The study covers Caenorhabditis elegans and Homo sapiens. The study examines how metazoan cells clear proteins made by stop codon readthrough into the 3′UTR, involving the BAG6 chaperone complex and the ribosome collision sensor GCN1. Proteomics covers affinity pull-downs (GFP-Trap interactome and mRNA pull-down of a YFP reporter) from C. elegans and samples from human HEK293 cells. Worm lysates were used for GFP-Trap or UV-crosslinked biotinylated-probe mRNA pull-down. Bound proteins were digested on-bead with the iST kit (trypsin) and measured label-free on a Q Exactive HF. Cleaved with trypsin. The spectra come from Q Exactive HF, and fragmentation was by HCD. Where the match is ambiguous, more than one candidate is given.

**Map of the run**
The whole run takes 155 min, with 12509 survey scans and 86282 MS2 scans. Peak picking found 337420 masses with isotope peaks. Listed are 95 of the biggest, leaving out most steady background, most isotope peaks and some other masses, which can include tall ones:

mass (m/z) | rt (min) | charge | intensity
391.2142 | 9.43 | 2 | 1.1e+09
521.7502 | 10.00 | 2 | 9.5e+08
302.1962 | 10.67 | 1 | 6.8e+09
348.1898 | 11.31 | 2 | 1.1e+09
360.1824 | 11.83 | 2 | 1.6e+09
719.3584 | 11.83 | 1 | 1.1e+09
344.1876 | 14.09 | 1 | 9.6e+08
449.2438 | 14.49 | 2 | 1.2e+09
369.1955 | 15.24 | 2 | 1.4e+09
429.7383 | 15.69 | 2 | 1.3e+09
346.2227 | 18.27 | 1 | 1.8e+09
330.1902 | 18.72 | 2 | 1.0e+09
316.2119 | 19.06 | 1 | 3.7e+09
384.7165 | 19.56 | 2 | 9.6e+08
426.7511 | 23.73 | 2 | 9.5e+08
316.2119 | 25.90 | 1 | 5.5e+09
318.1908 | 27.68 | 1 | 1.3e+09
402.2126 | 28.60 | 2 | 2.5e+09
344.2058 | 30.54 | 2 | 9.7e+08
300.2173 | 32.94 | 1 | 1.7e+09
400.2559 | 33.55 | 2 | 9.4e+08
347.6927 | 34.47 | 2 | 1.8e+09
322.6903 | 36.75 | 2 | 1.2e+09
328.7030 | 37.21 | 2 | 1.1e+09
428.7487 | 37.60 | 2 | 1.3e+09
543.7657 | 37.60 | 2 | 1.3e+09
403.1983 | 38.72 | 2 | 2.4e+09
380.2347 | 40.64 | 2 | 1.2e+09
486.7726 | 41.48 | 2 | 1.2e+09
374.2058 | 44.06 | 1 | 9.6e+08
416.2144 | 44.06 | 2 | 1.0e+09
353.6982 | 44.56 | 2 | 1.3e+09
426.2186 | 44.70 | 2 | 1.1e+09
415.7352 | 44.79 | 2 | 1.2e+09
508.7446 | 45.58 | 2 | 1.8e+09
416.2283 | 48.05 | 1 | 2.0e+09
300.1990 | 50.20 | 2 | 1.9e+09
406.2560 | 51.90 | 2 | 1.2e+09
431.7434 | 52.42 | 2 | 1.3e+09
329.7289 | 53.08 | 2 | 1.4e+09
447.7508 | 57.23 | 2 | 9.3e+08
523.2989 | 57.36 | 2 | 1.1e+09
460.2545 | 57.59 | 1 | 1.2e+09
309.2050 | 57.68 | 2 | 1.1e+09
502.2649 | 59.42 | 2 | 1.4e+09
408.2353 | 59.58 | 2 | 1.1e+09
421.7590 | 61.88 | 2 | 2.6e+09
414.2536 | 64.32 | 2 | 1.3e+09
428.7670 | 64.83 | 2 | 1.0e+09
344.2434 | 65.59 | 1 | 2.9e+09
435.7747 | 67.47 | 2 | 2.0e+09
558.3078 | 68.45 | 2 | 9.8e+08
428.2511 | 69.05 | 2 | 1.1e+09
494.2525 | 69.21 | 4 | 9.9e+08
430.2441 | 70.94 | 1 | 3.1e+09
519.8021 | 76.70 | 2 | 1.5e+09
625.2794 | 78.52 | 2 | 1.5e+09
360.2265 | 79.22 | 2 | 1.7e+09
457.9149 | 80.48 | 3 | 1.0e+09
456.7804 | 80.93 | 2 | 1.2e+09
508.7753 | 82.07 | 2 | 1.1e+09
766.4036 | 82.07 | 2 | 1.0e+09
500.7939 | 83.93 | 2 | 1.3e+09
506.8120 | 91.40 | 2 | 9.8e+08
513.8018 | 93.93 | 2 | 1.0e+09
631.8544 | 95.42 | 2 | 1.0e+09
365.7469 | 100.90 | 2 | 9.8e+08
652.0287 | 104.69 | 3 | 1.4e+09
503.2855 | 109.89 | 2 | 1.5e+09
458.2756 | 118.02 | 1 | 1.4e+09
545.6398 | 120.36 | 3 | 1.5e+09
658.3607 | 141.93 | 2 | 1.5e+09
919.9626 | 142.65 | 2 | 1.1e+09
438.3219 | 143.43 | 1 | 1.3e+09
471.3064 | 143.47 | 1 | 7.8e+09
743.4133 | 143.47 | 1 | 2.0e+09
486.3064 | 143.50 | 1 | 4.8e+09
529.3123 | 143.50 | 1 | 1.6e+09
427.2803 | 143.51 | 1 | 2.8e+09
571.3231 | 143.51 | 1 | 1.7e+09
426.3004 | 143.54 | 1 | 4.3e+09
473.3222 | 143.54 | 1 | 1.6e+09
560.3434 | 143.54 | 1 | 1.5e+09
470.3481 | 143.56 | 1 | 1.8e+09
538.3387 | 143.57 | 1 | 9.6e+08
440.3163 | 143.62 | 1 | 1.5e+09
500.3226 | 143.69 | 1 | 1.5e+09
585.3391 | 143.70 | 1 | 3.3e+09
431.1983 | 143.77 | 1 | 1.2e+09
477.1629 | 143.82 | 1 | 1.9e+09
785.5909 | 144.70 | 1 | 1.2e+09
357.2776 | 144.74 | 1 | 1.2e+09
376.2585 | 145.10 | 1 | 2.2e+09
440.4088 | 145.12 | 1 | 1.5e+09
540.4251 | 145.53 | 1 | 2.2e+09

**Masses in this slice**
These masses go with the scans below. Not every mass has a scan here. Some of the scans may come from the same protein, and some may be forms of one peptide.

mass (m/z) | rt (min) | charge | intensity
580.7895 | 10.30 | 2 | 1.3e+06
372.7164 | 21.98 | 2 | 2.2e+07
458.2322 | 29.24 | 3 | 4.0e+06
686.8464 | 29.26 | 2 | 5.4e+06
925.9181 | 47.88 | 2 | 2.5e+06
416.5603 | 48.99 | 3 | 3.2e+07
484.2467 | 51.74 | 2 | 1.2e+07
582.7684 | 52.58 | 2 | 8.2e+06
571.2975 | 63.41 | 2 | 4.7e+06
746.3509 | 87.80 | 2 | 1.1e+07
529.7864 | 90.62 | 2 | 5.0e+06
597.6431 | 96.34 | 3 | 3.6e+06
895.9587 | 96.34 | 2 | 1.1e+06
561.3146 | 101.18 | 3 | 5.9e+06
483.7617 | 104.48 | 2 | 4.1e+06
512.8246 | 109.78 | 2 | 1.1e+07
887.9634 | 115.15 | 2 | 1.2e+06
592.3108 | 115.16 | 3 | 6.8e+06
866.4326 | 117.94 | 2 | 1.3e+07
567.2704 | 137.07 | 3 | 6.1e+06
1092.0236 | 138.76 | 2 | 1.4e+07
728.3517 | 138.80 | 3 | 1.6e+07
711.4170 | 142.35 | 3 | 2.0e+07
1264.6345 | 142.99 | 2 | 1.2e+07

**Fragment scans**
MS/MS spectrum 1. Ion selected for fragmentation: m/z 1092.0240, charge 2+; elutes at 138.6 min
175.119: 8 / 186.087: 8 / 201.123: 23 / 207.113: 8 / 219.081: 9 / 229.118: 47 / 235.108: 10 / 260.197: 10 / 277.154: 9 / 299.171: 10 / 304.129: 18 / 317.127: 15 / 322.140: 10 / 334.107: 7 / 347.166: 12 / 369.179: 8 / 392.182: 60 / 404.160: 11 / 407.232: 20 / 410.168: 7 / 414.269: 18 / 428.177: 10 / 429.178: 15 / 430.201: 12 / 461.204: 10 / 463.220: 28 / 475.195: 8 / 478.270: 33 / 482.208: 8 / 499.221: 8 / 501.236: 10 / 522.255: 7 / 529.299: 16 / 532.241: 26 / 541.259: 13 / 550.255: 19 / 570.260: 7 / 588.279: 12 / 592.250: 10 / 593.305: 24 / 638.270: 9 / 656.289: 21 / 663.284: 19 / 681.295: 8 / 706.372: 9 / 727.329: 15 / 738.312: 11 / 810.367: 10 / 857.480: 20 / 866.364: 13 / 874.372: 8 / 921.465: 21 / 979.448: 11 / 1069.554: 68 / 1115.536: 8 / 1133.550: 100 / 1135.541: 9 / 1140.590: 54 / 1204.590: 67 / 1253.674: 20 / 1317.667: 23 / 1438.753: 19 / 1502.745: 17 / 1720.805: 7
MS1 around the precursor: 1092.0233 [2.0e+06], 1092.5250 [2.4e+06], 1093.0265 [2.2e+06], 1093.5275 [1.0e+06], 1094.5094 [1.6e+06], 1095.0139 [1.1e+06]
Assigned peaks: int(GQ) at 186.09 | a2 at 201.12 | int(YA-CO) at 207.11 | int(SM) at 219.08 | b2 at 229.12 | int(YA) at 235.11 | y2 at 260.20 | int(LY) at 277.15 | int(GQI) at 299.17 | int(YAS-H2O) at 304.13 | int(MGQ) at 317.13 | int(YAS) at 322.14 | int(DAM(+15.99)) at 334.11 | b3 at 392.18 | int(SMGQ) at 404.16 | y3 at 407.23 | y4-CH4SO at 414.27 | int(PDSQ) at 428.18 | b4 at 463.22 | y4 at 478.27 | a5 at 522.26 | y5-CH4SO at 529.30 | b5-H2O at 532.24 | int(PDSQI) at 541.26 | b5 at 550.26 | y5 at 593.31 | int(PDSQID) at 656.29 | b6-H2O at 663.28 | b6 at 681.30 | y6 at 706.37 | b7 at 738.31 | b8 at 866.36 | y8 at 921.47 | b9 at 979.45 | y10-CH4SO at 1069.55 | y10-H2O at 1115.54 | y10 at 1133.55 | y11-CH4SO at 1140.59 | y11 at 1204.59 | y12-CH4SO at 1253.67 | y12 at 1317.67 | y14-CH4SO at 1438.75 | y14 at 1502.75 | y16 at 1720.81
Call: DLYASMGQIAPDSQIDAM(+15.99)IK
Estimated confidence: very strong
Other possibilities: nothing close
Source protein: Myosin regulatory light chain 2 (mlc-2, P19626) (or a close relative)

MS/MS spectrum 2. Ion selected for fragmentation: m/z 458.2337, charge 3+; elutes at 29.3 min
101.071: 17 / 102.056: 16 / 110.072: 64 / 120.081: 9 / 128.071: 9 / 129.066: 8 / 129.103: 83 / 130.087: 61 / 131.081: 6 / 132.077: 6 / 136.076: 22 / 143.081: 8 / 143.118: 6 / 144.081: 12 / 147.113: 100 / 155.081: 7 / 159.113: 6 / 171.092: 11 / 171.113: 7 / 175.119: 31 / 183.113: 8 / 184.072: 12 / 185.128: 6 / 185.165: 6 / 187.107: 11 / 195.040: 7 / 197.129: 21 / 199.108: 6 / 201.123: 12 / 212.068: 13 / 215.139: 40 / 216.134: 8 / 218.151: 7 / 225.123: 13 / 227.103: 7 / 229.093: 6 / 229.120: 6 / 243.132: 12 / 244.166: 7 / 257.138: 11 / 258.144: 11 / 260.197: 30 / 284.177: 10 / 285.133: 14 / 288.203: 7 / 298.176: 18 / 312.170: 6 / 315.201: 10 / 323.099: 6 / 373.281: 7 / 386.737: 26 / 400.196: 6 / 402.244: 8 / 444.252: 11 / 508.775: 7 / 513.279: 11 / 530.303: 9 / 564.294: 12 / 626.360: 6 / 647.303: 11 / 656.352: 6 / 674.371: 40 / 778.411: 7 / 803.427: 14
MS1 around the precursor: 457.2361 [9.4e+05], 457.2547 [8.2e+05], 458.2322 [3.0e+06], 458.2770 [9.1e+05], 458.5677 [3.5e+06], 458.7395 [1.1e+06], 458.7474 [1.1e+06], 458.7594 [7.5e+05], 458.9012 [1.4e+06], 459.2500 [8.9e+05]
Assigned peaks: imm Q at 101.07 | imm E at 102.06 | y1-H2O at 129.10 | y1-NH3 at 130.09 | y1 at 147.11 | b2-NH3 at 212.07 | b2 at 229.09 | y2 at 260.20 | y3 at 373.28 | y6^2 at 386.74 | int(DQR) at 400.20 | y7^2 at 444.25 | y8^2 at 508.78 | int(QRDI) at 513.28 | y9-NH3^2 at 564.29
Call: NNQEDQRDILK
Estimated confidence: very strong
Other possibilities: nothing close
Source protein: Protein F37C4.5 (CELE_ZK1055.6, H2KZM0)

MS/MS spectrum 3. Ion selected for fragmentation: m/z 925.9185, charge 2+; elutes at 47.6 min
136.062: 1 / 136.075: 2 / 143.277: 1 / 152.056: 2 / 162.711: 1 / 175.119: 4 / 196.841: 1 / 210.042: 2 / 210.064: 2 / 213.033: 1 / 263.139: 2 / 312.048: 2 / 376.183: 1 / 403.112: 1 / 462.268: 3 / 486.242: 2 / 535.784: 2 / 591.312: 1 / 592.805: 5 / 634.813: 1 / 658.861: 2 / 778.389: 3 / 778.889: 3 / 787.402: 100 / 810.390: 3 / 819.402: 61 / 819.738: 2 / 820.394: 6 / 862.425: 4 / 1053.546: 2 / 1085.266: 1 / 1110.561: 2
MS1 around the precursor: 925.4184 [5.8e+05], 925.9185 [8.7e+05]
Assigned peaks: none
Call: no reliable match

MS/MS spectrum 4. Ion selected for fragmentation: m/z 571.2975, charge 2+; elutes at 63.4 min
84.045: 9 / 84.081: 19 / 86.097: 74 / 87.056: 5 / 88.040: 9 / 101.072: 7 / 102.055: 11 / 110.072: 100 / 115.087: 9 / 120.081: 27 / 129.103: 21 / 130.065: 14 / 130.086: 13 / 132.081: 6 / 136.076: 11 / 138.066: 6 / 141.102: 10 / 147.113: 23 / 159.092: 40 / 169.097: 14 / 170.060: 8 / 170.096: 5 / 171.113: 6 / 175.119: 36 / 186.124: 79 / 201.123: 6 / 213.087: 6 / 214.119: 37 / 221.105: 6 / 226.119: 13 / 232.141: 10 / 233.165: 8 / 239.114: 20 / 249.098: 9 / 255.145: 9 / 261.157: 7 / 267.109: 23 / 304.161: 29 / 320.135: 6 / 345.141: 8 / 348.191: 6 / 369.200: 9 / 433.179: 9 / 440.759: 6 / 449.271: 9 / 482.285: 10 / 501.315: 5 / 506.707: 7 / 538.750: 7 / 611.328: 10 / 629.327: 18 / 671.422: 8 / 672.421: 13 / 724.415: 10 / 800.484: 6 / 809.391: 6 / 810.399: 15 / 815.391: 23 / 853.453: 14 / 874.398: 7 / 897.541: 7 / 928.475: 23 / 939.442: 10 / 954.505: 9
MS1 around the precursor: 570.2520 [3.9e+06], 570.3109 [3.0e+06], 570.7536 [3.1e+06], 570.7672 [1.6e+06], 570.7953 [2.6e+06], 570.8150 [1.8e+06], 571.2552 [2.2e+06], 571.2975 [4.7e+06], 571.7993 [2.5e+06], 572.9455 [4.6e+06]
Assigned peaks: imm E-H2O at 84.05 | imm L/I at 86.10 | imm E at 102.06 | imm H at 110.07 | imm W at 159.09 | y1 at 175.12 | y2 at 232.14 | y3 at 369.20 | y4 at 482.29 | y5 at 611.33 | y6 at 724.42 | y7 at 853.45 | y8 at 954.51
Call: WTELEIHGR isolated at M+1
Estimated confidence: very strong
Other possibilities: nothing close
Source protein: poly(A)-specific ribonuclease (ccr-4, Q9U1P4)

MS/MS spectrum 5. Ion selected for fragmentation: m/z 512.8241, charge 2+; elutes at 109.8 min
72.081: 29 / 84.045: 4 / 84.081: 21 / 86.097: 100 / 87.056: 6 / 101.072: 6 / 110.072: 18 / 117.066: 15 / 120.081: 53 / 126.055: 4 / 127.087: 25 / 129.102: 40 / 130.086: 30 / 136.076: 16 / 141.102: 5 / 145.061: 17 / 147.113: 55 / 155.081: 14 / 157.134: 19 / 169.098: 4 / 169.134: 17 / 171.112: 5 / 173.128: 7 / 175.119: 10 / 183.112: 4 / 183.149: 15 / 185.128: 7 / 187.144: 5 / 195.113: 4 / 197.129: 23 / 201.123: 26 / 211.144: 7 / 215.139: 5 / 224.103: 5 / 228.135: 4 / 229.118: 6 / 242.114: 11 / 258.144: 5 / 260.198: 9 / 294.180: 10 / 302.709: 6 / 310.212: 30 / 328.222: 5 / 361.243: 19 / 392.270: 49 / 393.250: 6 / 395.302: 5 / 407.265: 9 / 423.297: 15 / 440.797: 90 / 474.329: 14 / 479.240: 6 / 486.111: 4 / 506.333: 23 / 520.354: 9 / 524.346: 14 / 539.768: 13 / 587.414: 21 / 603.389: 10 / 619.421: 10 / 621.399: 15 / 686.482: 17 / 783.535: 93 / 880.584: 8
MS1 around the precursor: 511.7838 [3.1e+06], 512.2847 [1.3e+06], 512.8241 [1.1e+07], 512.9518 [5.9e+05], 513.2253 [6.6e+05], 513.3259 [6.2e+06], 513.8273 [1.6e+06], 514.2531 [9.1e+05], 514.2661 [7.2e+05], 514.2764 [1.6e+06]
Assigned peaks: imm V at 72.08 | imm K-NH3 at 84.08 | imm L/I at 86.10 | a2 at 117.07 | int(GP-CO) at 127.09 | y1-H2O at 129.10 | y1-NH3 at 130.09 | b2 at 145.06 | y1 at 147.11 | int(GP) at 155.08 | int(PV-CO) at 169.13 | int(LT-CO) at 187.14 | int(PP) at 195.11 | int(PV) at 197.13 | int(LT) at 215.14 | b3-H2O at 224.10 | b3 at 242.11 | y2 at 260.20 | int(PPV) at 294.18 | int(PVL) at 310.21 | int(LLT) at 328.22 | y3 at 361.24 | y7^2 at 392.27 | int(PPVL) at 407.27 | int(PVLL) at 423.30 | y8^2 at 440.80 | y4 at 474.33 | int(PPVLL) at 520.35 | int(PVLLT) at 524.35 | y5 at 587.41 | int(PPVLLT) at 621.40 | y6 at 686.48 | y7 at 783.54 | y8 at 880.58
Call: SGPPVLLTIK
Estimated confidence: very strong
Other possibilities: nothing close
Source protein: Protein F37C4.5 (CELE_ZK1055.6, H2KZM0)

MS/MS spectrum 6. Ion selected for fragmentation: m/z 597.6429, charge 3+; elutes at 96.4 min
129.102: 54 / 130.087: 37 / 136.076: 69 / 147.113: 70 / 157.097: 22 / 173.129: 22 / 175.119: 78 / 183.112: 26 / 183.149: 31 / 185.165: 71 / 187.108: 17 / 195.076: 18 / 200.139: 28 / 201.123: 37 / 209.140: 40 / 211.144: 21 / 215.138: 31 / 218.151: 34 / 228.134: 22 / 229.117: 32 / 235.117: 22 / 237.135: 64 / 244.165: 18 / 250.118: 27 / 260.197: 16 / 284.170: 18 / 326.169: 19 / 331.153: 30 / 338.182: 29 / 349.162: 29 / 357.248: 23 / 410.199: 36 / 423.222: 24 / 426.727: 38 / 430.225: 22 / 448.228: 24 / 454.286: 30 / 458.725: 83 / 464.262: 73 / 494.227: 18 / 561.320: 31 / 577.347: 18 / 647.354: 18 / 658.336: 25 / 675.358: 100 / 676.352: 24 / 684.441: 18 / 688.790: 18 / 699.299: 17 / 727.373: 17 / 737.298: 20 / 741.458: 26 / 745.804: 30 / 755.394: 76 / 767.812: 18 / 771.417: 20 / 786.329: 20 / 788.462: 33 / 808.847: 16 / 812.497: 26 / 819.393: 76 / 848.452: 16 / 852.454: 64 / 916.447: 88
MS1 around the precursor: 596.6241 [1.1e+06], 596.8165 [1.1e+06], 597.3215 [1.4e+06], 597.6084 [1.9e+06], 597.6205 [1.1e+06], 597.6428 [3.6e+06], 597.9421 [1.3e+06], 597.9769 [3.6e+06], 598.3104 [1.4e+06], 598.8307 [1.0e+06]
Assigned peaks: y1-H2O at 129.10 | y1-NH3 at 130.09 | y1 at 147.11 | b2-NH3 at 195.08 | y2-H2O at 200.14 | y2-NH3 at 201.12 | y2 at 218.15 | int(PLD) at 326.17 | b3-H2O at 331.15 | b6^2 at 338.18 | b3 at 349.16 | y7^2 at 410.20 | int(PPLD) at 423.22 | y8-CH4SO^2 at 426.73 | b4-H2O at 430.23 | b4 at 448.23 | y8^2 at 458.73 | int(HVLN) at 464.26 | y4 at 494.23 | b5 at 561.32 | b6-NH3 at 658.34 | b6 at 675.36 | int(PPLDM(+15.99)E) at 699.30 | y7-CH4SO at 755.39 | b7-NH3 at 771.42 | y7 at 819.39 | y8 at 916.45
Call: NPHVLNISPPLDM(+15.99)EAK
Estimated confidence: very strong
Other possibilities: nothing close
Source protein: Hydroxysteroid dehydrogenase-like protein 2 (dhs-18, Q18639)

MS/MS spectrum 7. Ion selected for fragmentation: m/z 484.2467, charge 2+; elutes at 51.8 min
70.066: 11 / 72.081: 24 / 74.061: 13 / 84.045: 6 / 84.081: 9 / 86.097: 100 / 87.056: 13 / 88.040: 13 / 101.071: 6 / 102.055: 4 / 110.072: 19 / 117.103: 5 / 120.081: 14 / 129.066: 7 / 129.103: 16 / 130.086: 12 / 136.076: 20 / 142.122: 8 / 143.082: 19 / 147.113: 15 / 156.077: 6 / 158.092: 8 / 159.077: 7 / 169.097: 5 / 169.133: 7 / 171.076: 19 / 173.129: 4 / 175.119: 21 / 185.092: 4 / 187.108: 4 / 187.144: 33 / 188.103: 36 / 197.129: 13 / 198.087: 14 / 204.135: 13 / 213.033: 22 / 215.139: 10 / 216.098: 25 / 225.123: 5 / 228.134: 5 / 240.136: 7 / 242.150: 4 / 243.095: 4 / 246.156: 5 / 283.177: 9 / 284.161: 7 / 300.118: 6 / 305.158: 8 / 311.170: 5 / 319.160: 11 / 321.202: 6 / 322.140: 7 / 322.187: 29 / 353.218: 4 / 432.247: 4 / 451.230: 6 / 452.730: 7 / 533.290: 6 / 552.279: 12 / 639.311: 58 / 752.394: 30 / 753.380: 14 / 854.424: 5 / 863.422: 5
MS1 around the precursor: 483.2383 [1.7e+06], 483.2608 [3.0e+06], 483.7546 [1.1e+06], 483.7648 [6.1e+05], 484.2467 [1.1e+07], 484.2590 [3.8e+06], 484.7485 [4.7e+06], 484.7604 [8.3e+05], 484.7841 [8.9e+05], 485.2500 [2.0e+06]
Assigned peaks: imm T at 74.06 | imm E-H2O at 84.05 | imm L/I at 86.10 | a1 at 87.06 | imm E at 102.06 | imm F at 120.08 | y1-NH3 at 158.09 | y1 at 175.12 | int(TL-CO) at 187.14 | a2 at 188.10 | int(TL-H2O) at 197.13 | b2-H2O at 198.09 | int(TL) at 215.14 | b2 at 216.10 | y2-NH3 at 305.16 | b3-H2O at 311.17 | y2 at 322.19 | y3 at 451.23 | y4 at 552.28 | y5 at 639.31 | y6 at 752.39
Call: NTLSTEFR
Estimated confidence: very strong
Other possibilities: nothing close
Source protein: Protein F37C4.5 (CELE_ZK1055.6, H2KZM0)

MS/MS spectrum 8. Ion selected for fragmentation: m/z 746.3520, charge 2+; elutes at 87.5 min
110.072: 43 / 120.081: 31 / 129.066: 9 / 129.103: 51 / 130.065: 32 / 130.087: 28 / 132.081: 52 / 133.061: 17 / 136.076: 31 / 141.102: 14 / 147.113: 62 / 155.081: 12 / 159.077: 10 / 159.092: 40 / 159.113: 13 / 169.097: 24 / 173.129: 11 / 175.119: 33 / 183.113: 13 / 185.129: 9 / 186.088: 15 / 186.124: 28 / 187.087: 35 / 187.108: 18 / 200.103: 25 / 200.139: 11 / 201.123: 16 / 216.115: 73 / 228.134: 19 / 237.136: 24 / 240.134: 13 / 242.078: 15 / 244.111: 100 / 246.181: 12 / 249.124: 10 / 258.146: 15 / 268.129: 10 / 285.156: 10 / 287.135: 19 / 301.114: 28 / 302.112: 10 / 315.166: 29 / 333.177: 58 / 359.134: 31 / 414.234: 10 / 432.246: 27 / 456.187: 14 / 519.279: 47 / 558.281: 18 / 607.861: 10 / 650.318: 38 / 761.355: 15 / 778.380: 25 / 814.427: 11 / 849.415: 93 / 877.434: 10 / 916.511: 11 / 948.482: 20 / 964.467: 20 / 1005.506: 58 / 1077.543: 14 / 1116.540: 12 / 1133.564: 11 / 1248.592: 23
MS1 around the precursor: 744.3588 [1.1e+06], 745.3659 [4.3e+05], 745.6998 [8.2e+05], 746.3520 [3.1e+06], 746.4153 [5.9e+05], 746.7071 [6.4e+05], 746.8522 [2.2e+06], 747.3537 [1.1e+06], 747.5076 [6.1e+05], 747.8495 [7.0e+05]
Assigned peaks: y1-H2O at 129.10 | y1-NH3 at 130.09 | y1 at 147.11 | imm W at 159.09 | int(SV-CO) at 159.11 | int(SV-H2O) at 169.10 | int(QG) at 186.09 | int(SV) at 187.11 | int(AQ) at 200.10 | a2 at 216.12 | int(GVA) at 228.13 | b2 at 244.11 | y2-H2O at 258.15 | int(QGV) at 285.16 | int(DQG) at 301.11 | int(WD) at 302.11 | y3-H2O at 315.17 | y3 at 333.18 | b3 at 359.13 | y4-H2O at 414.23 | y4 at 432.25 | y5 at 519.28 | y11-H2O^2 at 558.28 | y6 at 650.32 | y7-NH3 at 761.36 | y7 at 778.38 | y8 at 849.42 | y9 at 948.48 | y10 at 1005.51 | y11-NH3 at 1116.54 | y11 at 1133.56 | y12 at 1248.59
Call: GWDQGVAQMSVGEK
Estimated confidence: very strong
Other possibilities: nothing close
Source protein: peptidylprolyl isomerase (FKBP-2, Q27462)

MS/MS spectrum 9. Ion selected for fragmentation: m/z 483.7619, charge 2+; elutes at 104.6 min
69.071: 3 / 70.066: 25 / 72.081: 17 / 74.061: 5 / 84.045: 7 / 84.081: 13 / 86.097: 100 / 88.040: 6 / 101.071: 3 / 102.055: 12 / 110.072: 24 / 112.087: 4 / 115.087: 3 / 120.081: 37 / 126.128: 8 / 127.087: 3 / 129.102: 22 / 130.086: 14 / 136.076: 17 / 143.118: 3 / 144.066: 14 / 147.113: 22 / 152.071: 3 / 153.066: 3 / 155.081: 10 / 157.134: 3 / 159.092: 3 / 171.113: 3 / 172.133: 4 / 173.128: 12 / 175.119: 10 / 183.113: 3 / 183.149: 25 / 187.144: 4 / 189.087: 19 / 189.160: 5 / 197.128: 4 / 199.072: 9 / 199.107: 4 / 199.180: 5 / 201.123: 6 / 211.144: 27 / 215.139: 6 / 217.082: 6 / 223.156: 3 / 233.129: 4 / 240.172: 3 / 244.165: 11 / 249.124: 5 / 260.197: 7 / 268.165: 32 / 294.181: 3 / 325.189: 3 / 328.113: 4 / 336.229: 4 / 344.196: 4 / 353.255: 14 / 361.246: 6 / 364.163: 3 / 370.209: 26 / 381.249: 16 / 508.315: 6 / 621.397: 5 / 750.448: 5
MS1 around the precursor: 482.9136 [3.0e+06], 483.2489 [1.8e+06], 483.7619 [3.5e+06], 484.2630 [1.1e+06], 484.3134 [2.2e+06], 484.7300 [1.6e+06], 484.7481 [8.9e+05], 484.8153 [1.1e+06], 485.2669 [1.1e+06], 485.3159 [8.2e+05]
Assigned peaks: imm T at 74.06 | imm E-H2O at 84.05 | imm K-NH3 at 84.08 | imm L/I at 86.10 | a1 at 88.04 | imm E at 102.06 | imm F at 120.08 | y1-H2O at 129.10 | y1-NH3 at 130.09 | y1 at 147.11 | a2 at 189.09 | b2-H2O at 199.07 | b2 at 217.08 | y2 at 260.20 | b3-H2O at 328.11 | y3 at 361.25 | y4 at 508.32 | y5 at 621.40 | y6 at 750.45
Call: DTELFTLK
Estimated confidence: very strong
Other possibilities: nothing close
Source protein: Transmembrane protein 131 homolog (tmem-131, Q18264)

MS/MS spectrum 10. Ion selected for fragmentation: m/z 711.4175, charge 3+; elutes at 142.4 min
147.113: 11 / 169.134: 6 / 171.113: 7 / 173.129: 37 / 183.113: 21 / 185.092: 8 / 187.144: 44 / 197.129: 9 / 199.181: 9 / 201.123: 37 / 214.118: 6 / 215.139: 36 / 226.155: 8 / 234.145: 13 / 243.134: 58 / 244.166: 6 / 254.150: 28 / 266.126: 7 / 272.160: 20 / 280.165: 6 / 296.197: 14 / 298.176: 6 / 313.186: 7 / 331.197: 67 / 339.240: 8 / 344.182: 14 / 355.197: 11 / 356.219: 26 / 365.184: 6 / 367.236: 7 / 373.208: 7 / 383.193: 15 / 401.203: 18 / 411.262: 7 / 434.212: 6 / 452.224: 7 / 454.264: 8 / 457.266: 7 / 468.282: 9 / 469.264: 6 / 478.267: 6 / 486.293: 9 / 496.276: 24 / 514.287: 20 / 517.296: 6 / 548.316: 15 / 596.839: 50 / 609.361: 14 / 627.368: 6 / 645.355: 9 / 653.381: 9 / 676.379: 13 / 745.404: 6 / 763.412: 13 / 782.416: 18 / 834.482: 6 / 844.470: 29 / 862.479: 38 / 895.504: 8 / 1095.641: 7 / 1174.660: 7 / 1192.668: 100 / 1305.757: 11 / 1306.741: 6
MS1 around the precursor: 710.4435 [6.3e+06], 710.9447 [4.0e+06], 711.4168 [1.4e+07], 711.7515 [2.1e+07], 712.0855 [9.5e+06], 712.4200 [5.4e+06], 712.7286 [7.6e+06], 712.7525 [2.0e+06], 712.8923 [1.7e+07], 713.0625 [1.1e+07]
Assigned peaks: y1 at 147.11 | int(VP-CO) at 169.13 | int(IG) at 171.11 | a2 at 173.13 | b2-H2O at 183.11 | int(PS) at 185.09 | int(TI-CO) at 187.14 | int(VP) at 197.13 | b2 at 201.12 | int(TI) at 215.14 | y2 at 234.15 | int(IE) at 243.13 | int(TIG-H2O) at 254.15 | int(HQ) at 266.13 | int(TIG) at 272.16 | int(IPS-H2O) at 280.17 | b3-H2O at 296.20 | int(IPS) at 298.18 | y3-H2O at 313.19 | y3 at 331.20 | int(TIE) at 344.18 | int(IEL) at 356.22 | int(TIGT) at 373.21 | int(GTIE) at 401.20 | int(LIPS) at 411.26 | int(HQSV) at 452.22 | b5-H2O at 454.26 | int(TIEL) at 457.27 | y5 at 517.30 | y10^2 at 548.32 | y11^2 at 596.84 | y6 at 645.36 | y12^2 at 653.38 | int(PSLLHQ) at 676.38 | y7 at 782.42 | y8 at 895.50 | y11-H2O at 1174.66 | y11 at 1192.67 | y12 at 1305.76
Call: VTIGTIELIPSLLHQSVPSK
Estimated confidence: very strong
Other possibilities: nothing close
Source protein: Protein F37C4.5 (CELE_ZK1055.6, H2KZM0)

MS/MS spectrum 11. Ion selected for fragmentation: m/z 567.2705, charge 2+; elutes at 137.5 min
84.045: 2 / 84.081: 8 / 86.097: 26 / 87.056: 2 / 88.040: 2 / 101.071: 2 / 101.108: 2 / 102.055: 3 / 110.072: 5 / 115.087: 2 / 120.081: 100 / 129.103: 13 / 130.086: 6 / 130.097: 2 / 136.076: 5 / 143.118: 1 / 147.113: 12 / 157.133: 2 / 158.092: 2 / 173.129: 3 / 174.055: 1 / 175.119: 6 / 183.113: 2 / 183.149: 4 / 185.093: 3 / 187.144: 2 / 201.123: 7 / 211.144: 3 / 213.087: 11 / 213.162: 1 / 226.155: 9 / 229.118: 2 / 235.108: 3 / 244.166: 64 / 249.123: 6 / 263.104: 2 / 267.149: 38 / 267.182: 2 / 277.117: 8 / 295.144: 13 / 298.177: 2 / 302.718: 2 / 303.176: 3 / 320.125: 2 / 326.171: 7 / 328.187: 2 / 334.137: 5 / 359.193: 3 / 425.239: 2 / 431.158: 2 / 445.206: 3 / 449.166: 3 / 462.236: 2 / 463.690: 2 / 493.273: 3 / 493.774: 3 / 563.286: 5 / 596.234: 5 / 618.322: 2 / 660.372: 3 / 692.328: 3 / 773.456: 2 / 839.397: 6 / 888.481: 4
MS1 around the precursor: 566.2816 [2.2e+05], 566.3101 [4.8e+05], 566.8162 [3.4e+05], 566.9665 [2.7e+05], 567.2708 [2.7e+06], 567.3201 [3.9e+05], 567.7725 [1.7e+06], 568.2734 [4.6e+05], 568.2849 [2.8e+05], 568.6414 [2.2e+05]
Assigned peaks: imm E-H2O at 84.05 | imm K-NH3 at 84.08 | imm D at 88.04 | imm K at 101.11 | imm E at 102.06 | imm F at 120.08 | y1-H2O at 129.10 | y1-NH3 at 130.09 | y1 at 147.11 | int(DP-CO) at 185.09 | int(DP) at 213.09 | y2-H2O at 226.16 | int(FD-CO) at 235.11 | y2 at 244.17 | int(FE-CO) at 249.12 | int(FD) at 263.10 | a2 at 267.15 | int(FE) at 277.12 | b2 at 295.14 | int(GFD) at 320.13 | int(FEG) at 334.14 | y3 at 359.19 | int(EGFD) at 449.17 | y5 at 563.29 | y6 at 692.33 | y7 at 839.40
Call: FFFEGFDPK
Estimated confidence: very strong
Other possibilities: nothing close
Source protein: Transmembrane protein 131 homolog (tmem-131, Q18264)

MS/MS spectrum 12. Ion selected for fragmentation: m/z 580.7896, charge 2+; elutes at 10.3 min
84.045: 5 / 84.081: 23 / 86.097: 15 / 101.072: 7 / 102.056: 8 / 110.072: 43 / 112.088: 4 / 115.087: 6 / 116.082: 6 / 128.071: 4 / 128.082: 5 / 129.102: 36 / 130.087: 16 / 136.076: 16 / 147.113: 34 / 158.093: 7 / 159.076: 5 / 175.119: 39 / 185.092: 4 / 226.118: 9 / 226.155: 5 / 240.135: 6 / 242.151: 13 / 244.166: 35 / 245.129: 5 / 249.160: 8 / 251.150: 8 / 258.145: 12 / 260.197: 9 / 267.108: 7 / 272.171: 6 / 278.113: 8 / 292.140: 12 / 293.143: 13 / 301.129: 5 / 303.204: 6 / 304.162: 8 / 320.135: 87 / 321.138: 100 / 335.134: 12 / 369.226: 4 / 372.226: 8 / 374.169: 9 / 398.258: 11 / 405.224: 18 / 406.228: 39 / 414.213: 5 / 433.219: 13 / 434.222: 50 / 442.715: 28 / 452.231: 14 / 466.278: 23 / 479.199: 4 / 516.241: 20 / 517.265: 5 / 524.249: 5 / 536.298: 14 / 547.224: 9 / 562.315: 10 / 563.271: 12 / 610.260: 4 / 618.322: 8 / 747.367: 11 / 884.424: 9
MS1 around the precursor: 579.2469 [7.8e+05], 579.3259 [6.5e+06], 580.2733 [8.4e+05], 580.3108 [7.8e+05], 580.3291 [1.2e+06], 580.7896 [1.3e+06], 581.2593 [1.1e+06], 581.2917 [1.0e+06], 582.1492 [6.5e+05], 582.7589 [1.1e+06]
Assigned peaks: imm E-H2O at 84.05 | imm K-NH3 at 84.08 | imm L/I at 86.10 | imm Q at 101.07 | imm E at 102.06 | imm H at 110.07 | y1-H2O at 129.10 | y1-NH3 at 130.09 | imm Y at 136.08 | y1 at 147.11 | a2 at 249.16 | y2-NH3 at 258.15 | b3 at 414.21 | y8^2 at 442.72 | y9^2 at 524.25 | y6 at 618.32 | y7 at 747.37 | y8 at 884.42
Call: IYHETNGAQK
Estimated confidence: very strong
Other possibilities: nothing close
Source protein: poly(A)-specific ribonuclease (ccr-4, Q9U1P4)

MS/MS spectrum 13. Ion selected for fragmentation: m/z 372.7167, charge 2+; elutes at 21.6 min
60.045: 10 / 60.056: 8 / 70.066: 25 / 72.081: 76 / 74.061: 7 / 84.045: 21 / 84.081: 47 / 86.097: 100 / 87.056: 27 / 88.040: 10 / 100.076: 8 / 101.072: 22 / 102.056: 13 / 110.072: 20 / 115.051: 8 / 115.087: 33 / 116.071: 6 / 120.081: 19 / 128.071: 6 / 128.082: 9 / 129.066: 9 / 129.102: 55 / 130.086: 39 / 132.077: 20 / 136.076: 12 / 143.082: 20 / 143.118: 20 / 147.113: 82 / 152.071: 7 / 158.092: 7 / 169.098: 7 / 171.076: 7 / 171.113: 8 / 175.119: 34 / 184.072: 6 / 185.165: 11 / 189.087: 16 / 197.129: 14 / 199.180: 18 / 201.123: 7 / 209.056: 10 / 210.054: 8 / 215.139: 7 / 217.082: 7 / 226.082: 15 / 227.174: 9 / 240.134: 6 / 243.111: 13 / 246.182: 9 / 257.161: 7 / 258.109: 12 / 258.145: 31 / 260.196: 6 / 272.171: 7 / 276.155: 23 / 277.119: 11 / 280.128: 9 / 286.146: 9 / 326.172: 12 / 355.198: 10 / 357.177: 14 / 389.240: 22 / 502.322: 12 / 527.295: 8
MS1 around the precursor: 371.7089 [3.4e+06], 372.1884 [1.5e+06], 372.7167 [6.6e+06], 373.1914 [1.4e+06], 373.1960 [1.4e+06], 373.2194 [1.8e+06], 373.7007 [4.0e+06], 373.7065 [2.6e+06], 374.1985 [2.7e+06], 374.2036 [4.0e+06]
Assigned peaks: imm V at 72.08 | imm K-NH3 at 84.08 | imm D at 88.04 | a2 at 115.09 | y1-H2O at 129.10 | y1-NH3 at 130.09 | b2 at 143.08 | y1 at 147.11 | y2 at 246.18 | int(DAA) at 258.11 | b4 at 357.18
Call: AAVDAAVK
Estimated confidence: weak
Other possibilities: nothing close
Source protein: Hydroxysteroid dehydrogenase-like protein 2 (dhs-18, Q18639), if the peptide is right

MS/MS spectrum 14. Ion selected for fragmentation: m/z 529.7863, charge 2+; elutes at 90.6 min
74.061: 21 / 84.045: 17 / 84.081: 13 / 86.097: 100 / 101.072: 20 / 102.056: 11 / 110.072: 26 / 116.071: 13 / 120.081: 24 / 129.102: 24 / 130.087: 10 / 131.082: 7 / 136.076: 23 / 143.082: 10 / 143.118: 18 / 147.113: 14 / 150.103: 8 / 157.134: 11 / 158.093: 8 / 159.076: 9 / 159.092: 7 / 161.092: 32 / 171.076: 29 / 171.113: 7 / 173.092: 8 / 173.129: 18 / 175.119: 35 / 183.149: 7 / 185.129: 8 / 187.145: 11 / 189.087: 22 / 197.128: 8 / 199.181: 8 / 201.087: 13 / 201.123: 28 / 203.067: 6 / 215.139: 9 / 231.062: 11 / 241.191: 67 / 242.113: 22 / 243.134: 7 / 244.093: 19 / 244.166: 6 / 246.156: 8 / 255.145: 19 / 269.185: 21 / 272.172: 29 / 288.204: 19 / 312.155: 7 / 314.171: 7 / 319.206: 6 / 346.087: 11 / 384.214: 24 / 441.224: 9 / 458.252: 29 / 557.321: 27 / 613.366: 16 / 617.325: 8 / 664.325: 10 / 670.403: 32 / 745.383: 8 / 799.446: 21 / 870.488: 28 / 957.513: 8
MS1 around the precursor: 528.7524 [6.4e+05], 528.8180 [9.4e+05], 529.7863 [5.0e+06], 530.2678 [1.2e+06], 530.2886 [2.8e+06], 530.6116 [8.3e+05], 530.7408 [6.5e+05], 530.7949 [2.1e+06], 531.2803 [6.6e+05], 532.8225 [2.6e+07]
Assigned peaks: a1 at 74.06 | imm E-H2O at 84.05 | imm L/I at 86.10 | imm E at 102.06 | int(SA-CO) at 131.08 | y1-NH3 at 158.09 | int(SA) at 159.08 | imm W at 159.09 | a2 at 161.09 | b2-H2O at 171.08 | int(AE-CO) at 173.09 | y1 at 175.12 | b2 at 189.09 | int(AE) at 201.09 | int(EL-CO) at 215.14 | b3-H2O at 242.11 | int(EL) at 243.13 | y2-NH3 at 255.15 | y2 at 272.17 | int(AEL) at 314.17 | y3-NH3 at 441.22 | y3 at 458.25 | y4 at 557.32 | y5 at 670.40 | y6 at 799.45 | y7 at 870.49 | y8 at 957.51
Call: TSAELVWPR
Estimated confidence: very strong
Other possibilities: nothing close
Source protein: Transmembrane protein 131 homolog (tmem-131, Q18264)

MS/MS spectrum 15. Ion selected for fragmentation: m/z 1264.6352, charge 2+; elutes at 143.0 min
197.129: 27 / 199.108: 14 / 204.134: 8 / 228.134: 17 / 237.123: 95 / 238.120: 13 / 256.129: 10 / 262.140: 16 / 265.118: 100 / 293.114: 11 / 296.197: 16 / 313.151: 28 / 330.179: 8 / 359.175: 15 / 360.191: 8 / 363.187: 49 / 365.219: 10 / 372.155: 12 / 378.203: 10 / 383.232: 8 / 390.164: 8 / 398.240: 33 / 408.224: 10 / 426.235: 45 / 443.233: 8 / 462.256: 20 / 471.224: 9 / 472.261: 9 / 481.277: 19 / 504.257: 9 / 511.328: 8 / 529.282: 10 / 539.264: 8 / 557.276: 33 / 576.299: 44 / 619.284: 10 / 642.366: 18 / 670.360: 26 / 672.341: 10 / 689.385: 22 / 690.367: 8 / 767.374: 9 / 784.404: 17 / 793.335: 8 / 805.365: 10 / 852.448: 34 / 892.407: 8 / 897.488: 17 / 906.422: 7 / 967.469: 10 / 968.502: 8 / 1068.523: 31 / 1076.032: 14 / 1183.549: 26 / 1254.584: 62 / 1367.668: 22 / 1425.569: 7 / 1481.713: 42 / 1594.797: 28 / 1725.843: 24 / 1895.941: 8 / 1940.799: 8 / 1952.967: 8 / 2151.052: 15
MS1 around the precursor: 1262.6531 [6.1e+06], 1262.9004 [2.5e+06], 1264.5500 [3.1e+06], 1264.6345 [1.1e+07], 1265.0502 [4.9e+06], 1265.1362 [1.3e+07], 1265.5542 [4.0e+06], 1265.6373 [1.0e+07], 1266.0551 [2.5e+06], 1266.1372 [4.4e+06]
Assigned peaks: int(PT) at 199.11 | int(LN) at 228.13 | a2 at 237.12 | int(PTG-H2O) at 238.12 | int(PTG) at 256.13 | y2 at 262.14 | b2 at 265.12 | int(PTGG) at 313.15 | int(MLN) at 359.18 | b3-H2O at 360.19 | y3 at 363.19 | b3 at 378.20 | int(PTGGL) at 426.24 | y4 at 462.26 | int(LMLN) at 472.26 | int(PTGGLM) at 557.28 | b5 at 576.30 | y11-NH3^2 at 619.28 | b7-H2O at 672.34 | y6 at 689.39 | y7 at 852.45 | y8 at 967.47 | y9 at 1068.52 | y20^2 at 1076.03 | y10 at 1183.55 | y11 at 1254.58 | y12 at 1367.67 | y13 at 1481.71 | y14 at 1594.80 | y15 at 1725.84 | y17 at 1895.94 | b18 at 1952.97 | y20 at 2151.05
Call: TYLPTGGLMLNIADTDYLNVTDK
Estimated confidence: very strong
Other possibilities: nothing close
Source protein: Mitochondrial prohibitin complex protein 2 (phb-2, P50093)

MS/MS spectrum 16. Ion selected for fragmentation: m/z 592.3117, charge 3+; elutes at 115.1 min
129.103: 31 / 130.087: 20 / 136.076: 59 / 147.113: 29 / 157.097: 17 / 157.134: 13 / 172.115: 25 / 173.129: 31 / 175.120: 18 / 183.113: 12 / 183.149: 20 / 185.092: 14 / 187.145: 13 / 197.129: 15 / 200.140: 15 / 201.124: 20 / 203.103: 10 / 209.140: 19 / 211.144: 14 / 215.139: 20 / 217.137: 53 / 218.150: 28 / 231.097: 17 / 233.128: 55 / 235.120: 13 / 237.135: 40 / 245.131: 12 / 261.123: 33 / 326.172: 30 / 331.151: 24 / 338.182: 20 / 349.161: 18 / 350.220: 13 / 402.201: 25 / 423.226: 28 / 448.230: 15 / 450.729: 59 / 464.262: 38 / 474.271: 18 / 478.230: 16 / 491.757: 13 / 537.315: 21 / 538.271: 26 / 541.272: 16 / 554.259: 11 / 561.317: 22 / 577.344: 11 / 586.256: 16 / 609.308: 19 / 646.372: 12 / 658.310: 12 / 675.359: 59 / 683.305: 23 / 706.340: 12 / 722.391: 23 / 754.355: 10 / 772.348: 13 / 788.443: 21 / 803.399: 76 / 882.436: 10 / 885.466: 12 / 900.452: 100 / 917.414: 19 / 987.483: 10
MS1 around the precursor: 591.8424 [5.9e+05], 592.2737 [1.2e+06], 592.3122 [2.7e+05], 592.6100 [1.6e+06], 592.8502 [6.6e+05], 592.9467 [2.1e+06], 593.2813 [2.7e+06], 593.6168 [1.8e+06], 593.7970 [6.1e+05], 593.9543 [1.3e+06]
Compared with scan 6, this peptide measures about 15.99 Da lighter. Shared peaks include that scan's b3, b4, b5, b6, b6^2, y1 and y2. Shifted by that mass, divided by the ion's charge: that scan's y4 to 478.23, y7 to 803.40, y7^2 to 402.20, y8 to 900.45, y8^2 to 450.73.
Assigned peaks: y1-H2O at 129.10 | y1-NH3 at 130.09 | y1 at 147.11 | y2-H2O at 200.14 | y2-NH3 at 201.12 | y2 at 218.15 | int(PLD) at 326.17 | b3-H2O at 331.15 | b6^2 at 338.18 | b3 at 349.16 | int(HVL) at 350.22 | y7^2 at 402.20 | int(PPLD) at 423.23 | b4 at 448.23 | y8^2 at 450.73 | int(HVLN) at 464.26 | y4 at 478.23 | b5 at 561.32 | int(PLDME) at 586.26 | b6 at 675.36 | int(PPLDME) at 683.31 | y6 at 706.34 | b7 at 788.44 | y7 at 803.40 | y8-H2O at 882.44 | y8 at 900.45 | y9 at 987.48
Call: NPHVLNISPPLDMEAK
Estimated confidence: very strong
Other possibilities: nothing close
Source protein: Hydroxysteroid dehydrogenase-like protein 2 (dhs-18, Q18639)

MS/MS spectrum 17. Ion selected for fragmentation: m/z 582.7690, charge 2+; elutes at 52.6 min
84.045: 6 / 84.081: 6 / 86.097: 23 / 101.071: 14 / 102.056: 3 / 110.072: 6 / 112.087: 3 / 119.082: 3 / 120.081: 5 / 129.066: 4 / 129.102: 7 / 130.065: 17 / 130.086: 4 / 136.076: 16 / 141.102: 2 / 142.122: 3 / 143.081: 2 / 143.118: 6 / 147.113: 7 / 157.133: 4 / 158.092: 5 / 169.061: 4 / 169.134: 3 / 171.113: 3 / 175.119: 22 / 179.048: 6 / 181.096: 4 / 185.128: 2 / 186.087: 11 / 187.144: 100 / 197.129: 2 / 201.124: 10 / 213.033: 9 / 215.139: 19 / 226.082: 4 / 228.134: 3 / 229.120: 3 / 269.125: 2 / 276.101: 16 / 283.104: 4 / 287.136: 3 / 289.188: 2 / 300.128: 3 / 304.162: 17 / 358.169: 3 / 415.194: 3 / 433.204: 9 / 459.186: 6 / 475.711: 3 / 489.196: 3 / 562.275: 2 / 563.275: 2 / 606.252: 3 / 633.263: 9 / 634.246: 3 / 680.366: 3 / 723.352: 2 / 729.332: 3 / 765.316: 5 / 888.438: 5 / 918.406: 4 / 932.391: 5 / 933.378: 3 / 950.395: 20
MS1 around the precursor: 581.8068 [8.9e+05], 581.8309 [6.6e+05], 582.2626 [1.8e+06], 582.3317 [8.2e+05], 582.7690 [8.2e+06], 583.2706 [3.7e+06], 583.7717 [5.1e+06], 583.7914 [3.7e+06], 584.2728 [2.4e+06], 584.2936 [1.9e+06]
Assigned peaks: imm E-H2O at 84.05 | imm L/I at 86.10 | imm Q at 101.07 | imm E at 102.06 | imm R-NH3 at 112.09 | int(LG-CO) at 143.12 | y1-NH3 at 158.09 | int(LG) at 171.11 | y1 at 175.12 | int(GQ) at 186.09 | a2 at 187.14 | b2-H2O at 197.13 | b2 at 215.14 | y2-NH3 at 287.14 | y2 at 304.16 | y3-H2O at 415.19 | y3 at 433.20 | y4-H2O at 633.26 | y4-NH3 at 634.25 | y5 at 765.32 | y7-H2O at 932.39 | y7-NH3 at 933.38 | y7 at 950.40
Call: TLGQNW(+31.99)EER
Estimated confidence: strong
Other possibilities: nothing close
Source protein: Mitochondrial prohibitin complex protein 2 (phb-2, P50093)

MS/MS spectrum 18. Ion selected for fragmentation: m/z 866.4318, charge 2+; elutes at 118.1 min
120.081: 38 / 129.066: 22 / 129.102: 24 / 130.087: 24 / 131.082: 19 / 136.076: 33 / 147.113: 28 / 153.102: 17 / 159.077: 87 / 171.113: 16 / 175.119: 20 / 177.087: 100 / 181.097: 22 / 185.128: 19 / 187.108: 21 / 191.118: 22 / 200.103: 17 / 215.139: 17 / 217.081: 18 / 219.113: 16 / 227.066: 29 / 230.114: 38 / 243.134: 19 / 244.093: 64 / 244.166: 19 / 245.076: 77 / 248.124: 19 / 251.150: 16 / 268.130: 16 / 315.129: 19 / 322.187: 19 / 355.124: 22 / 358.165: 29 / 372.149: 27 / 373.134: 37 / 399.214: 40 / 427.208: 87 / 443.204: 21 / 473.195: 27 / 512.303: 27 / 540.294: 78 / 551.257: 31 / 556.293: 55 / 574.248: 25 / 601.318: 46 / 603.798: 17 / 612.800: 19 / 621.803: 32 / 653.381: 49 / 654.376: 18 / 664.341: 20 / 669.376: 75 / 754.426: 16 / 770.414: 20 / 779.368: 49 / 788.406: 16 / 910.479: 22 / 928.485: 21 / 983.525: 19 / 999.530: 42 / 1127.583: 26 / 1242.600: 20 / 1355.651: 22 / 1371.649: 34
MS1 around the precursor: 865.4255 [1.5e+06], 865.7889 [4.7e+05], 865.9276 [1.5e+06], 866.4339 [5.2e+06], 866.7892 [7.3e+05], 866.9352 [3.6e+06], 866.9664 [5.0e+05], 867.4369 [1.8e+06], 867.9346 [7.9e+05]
Assigned peaks: imm F at 120.08 | y2-H2O at 159.08 | y2 at 177.09 | a2 at 191.12 | b2 at 219.11 | y3-H2O at 230.11 | y3 at 248.12 | int(AQD) at 315.13 | int(QDE-H2O) at 355.12 | int(GAQD) at 372.15 | int(QDE) at 373.13 | b4 at 443.20 | b5 at 556.29 | b12-H2O^2 at 612.80 | b12^2 at 621.80 | b6 at 669.38 | b7 at 770.41 | b9-H2O at 910.48 | b9 at 928.49 | b10 at 999.53 | b11 at 1127.58 | b12 at 1242.60 | b13 at 1371.65
Call: AFAH(+15.99)LITTGAQDELASA
Estimated confidence: weak
Other possibilities: nothing close
Source protein: Myosin regulatory light chain 2 (mlc-2, P19626) (or a close relative), if the peptide is right

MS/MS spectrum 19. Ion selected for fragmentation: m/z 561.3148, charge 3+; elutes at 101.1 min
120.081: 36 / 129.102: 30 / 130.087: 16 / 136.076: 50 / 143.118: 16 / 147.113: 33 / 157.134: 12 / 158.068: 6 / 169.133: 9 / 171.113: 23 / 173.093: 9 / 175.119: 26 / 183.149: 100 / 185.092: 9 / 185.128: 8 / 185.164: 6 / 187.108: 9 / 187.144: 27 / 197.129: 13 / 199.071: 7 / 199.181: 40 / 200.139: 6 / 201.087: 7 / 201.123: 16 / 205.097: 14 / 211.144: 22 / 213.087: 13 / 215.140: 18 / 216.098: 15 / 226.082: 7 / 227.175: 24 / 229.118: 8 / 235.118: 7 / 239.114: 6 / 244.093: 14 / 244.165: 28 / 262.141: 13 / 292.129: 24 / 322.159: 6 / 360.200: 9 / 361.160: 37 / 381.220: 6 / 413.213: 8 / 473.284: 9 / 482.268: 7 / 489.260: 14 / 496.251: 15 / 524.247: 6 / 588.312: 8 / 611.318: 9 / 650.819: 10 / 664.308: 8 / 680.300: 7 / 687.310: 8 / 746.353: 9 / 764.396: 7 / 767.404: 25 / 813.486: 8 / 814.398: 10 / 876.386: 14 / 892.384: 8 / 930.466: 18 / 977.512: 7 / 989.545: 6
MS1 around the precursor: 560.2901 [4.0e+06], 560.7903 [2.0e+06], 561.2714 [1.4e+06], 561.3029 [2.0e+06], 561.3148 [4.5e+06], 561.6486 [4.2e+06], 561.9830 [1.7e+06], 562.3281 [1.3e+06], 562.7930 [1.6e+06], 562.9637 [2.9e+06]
Assigned peaks: y1-H2O at 129.10 | y1-NH3 at 130.09 | imm Y at 136.08 | y1 at 147.11 | a2 at 199.18 | b2 at 227.18 | y2 at 244.17 | y3 at 381.22 | int(LANN) at 413.21 | y4 at 482.27 | y5 at 611.32 | y7 at 767.40 | y8 at 930.47
Call: ILLANNLYGVETHPK
Estimated confidence: very strong
Other possibilities: nothing close
Source protein: SSD domain-containing protein (ptr-22, H1UBK7)

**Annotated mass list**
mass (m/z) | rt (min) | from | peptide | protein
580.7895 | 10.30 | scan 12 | IYHETNGAQK | ccr-4
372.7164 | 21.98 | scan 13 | AAVDAAVK (uncertain) | dhs-18, if the peptide is right
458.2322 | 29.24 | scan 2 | NNQEDQRDILK | Protein F37C4.5 (H2KZM0)
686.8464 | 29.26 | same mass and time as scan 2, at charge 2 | NNQEDQRDILK | Protein F37C4.5 (H2KZM0)
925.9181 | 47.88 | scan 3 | unlabelled | -
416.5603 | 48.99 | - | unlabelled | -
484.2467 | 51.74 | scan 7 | NTLSTEFR | Protein F37C4.5 (H2KZM0)
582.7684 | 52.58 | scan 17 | TLGQNW(+31.99)EER | phb-2
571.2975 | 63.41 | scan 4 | WTELEIHGR isolated at M+1 | ccr-4
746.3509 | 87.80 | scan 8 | GWDQGVAQMSVGEK | FKBP-2
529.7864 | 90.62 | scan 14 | TSAELVWPR | tmem-131
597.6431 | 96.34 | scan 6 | NPHVLNISPPLDM(+15.99)EAK | dhs-18
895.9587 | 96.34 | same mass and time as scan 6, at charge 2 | NPHVLNISPPLDM(+15.99)EAK | dhs-18
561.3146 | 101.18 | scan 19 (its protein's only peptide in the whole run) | ILLANNLYGVETHPK | ptr-22 (rests on one peptide)
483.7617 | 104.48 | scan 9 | DTELFTLK | tmem-131
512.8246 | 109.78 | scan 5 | SGPPVLLTIK | Protein F37C4.5 (H2KZM0)
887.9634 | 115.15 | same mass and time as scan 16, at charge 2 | NPHVLNISPPLDMEAK | dhs-18
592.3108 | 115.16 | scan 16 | NPHVLNISPPLDMEAK | dhs-18
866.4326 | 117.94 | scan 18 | AFAH(+15.99)LITTGAQDELASA (only a guess) | mlc-2 (or a close relative), if the peptide is right
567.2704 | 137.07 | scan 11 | FFFEGFDPK | tmem-131
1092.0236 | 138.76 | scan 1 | DLYASMGQIAPDSQIDAM(+15.99)IK | mlc-2 (or a close relative)
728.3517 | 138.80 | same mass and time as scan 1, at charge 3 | DLYASMGQIAPDSQIDAM(+15.99)IK | mlc-2 (or a close relative)
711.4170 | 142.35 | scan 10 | VTIGTIELIPSLLHQSVPSK | Protein F37C4.5 (H2KZM0)
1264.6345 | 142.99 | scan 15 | TYLPTGGLMLNIADTDYLNVTDK | phb-2

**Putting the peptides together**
- Scans 2, 5, 7 and 10: 4 peptides of Protein F37C4.5 (CELE_ZK1055.6, H2KZM0). These scans cover residues 100-110, 338-345, 361-380 and 472-481 of its 564 residues.
- Scans 4 and 12: 2 peptides of poly(A)-specific ribonuclease (ccr-4, Q9U1P4). These scans cover residues 74-82 and 182-191 of its 613 residues.
- Scans 9, 11 and 14: 3 peptides of Transmembrane protein 131 homolog (tmem-131, Q18264). These scans cover residues 743-751, 848-856 and 932-939 of its 1831 residues.
- Scans 15 and 17: 2 peptides of Mitochondrial prohibitin complex protein 2 (phb-2, P50093). These scans cover residues 122-130 and 270-292 of its 294 residues.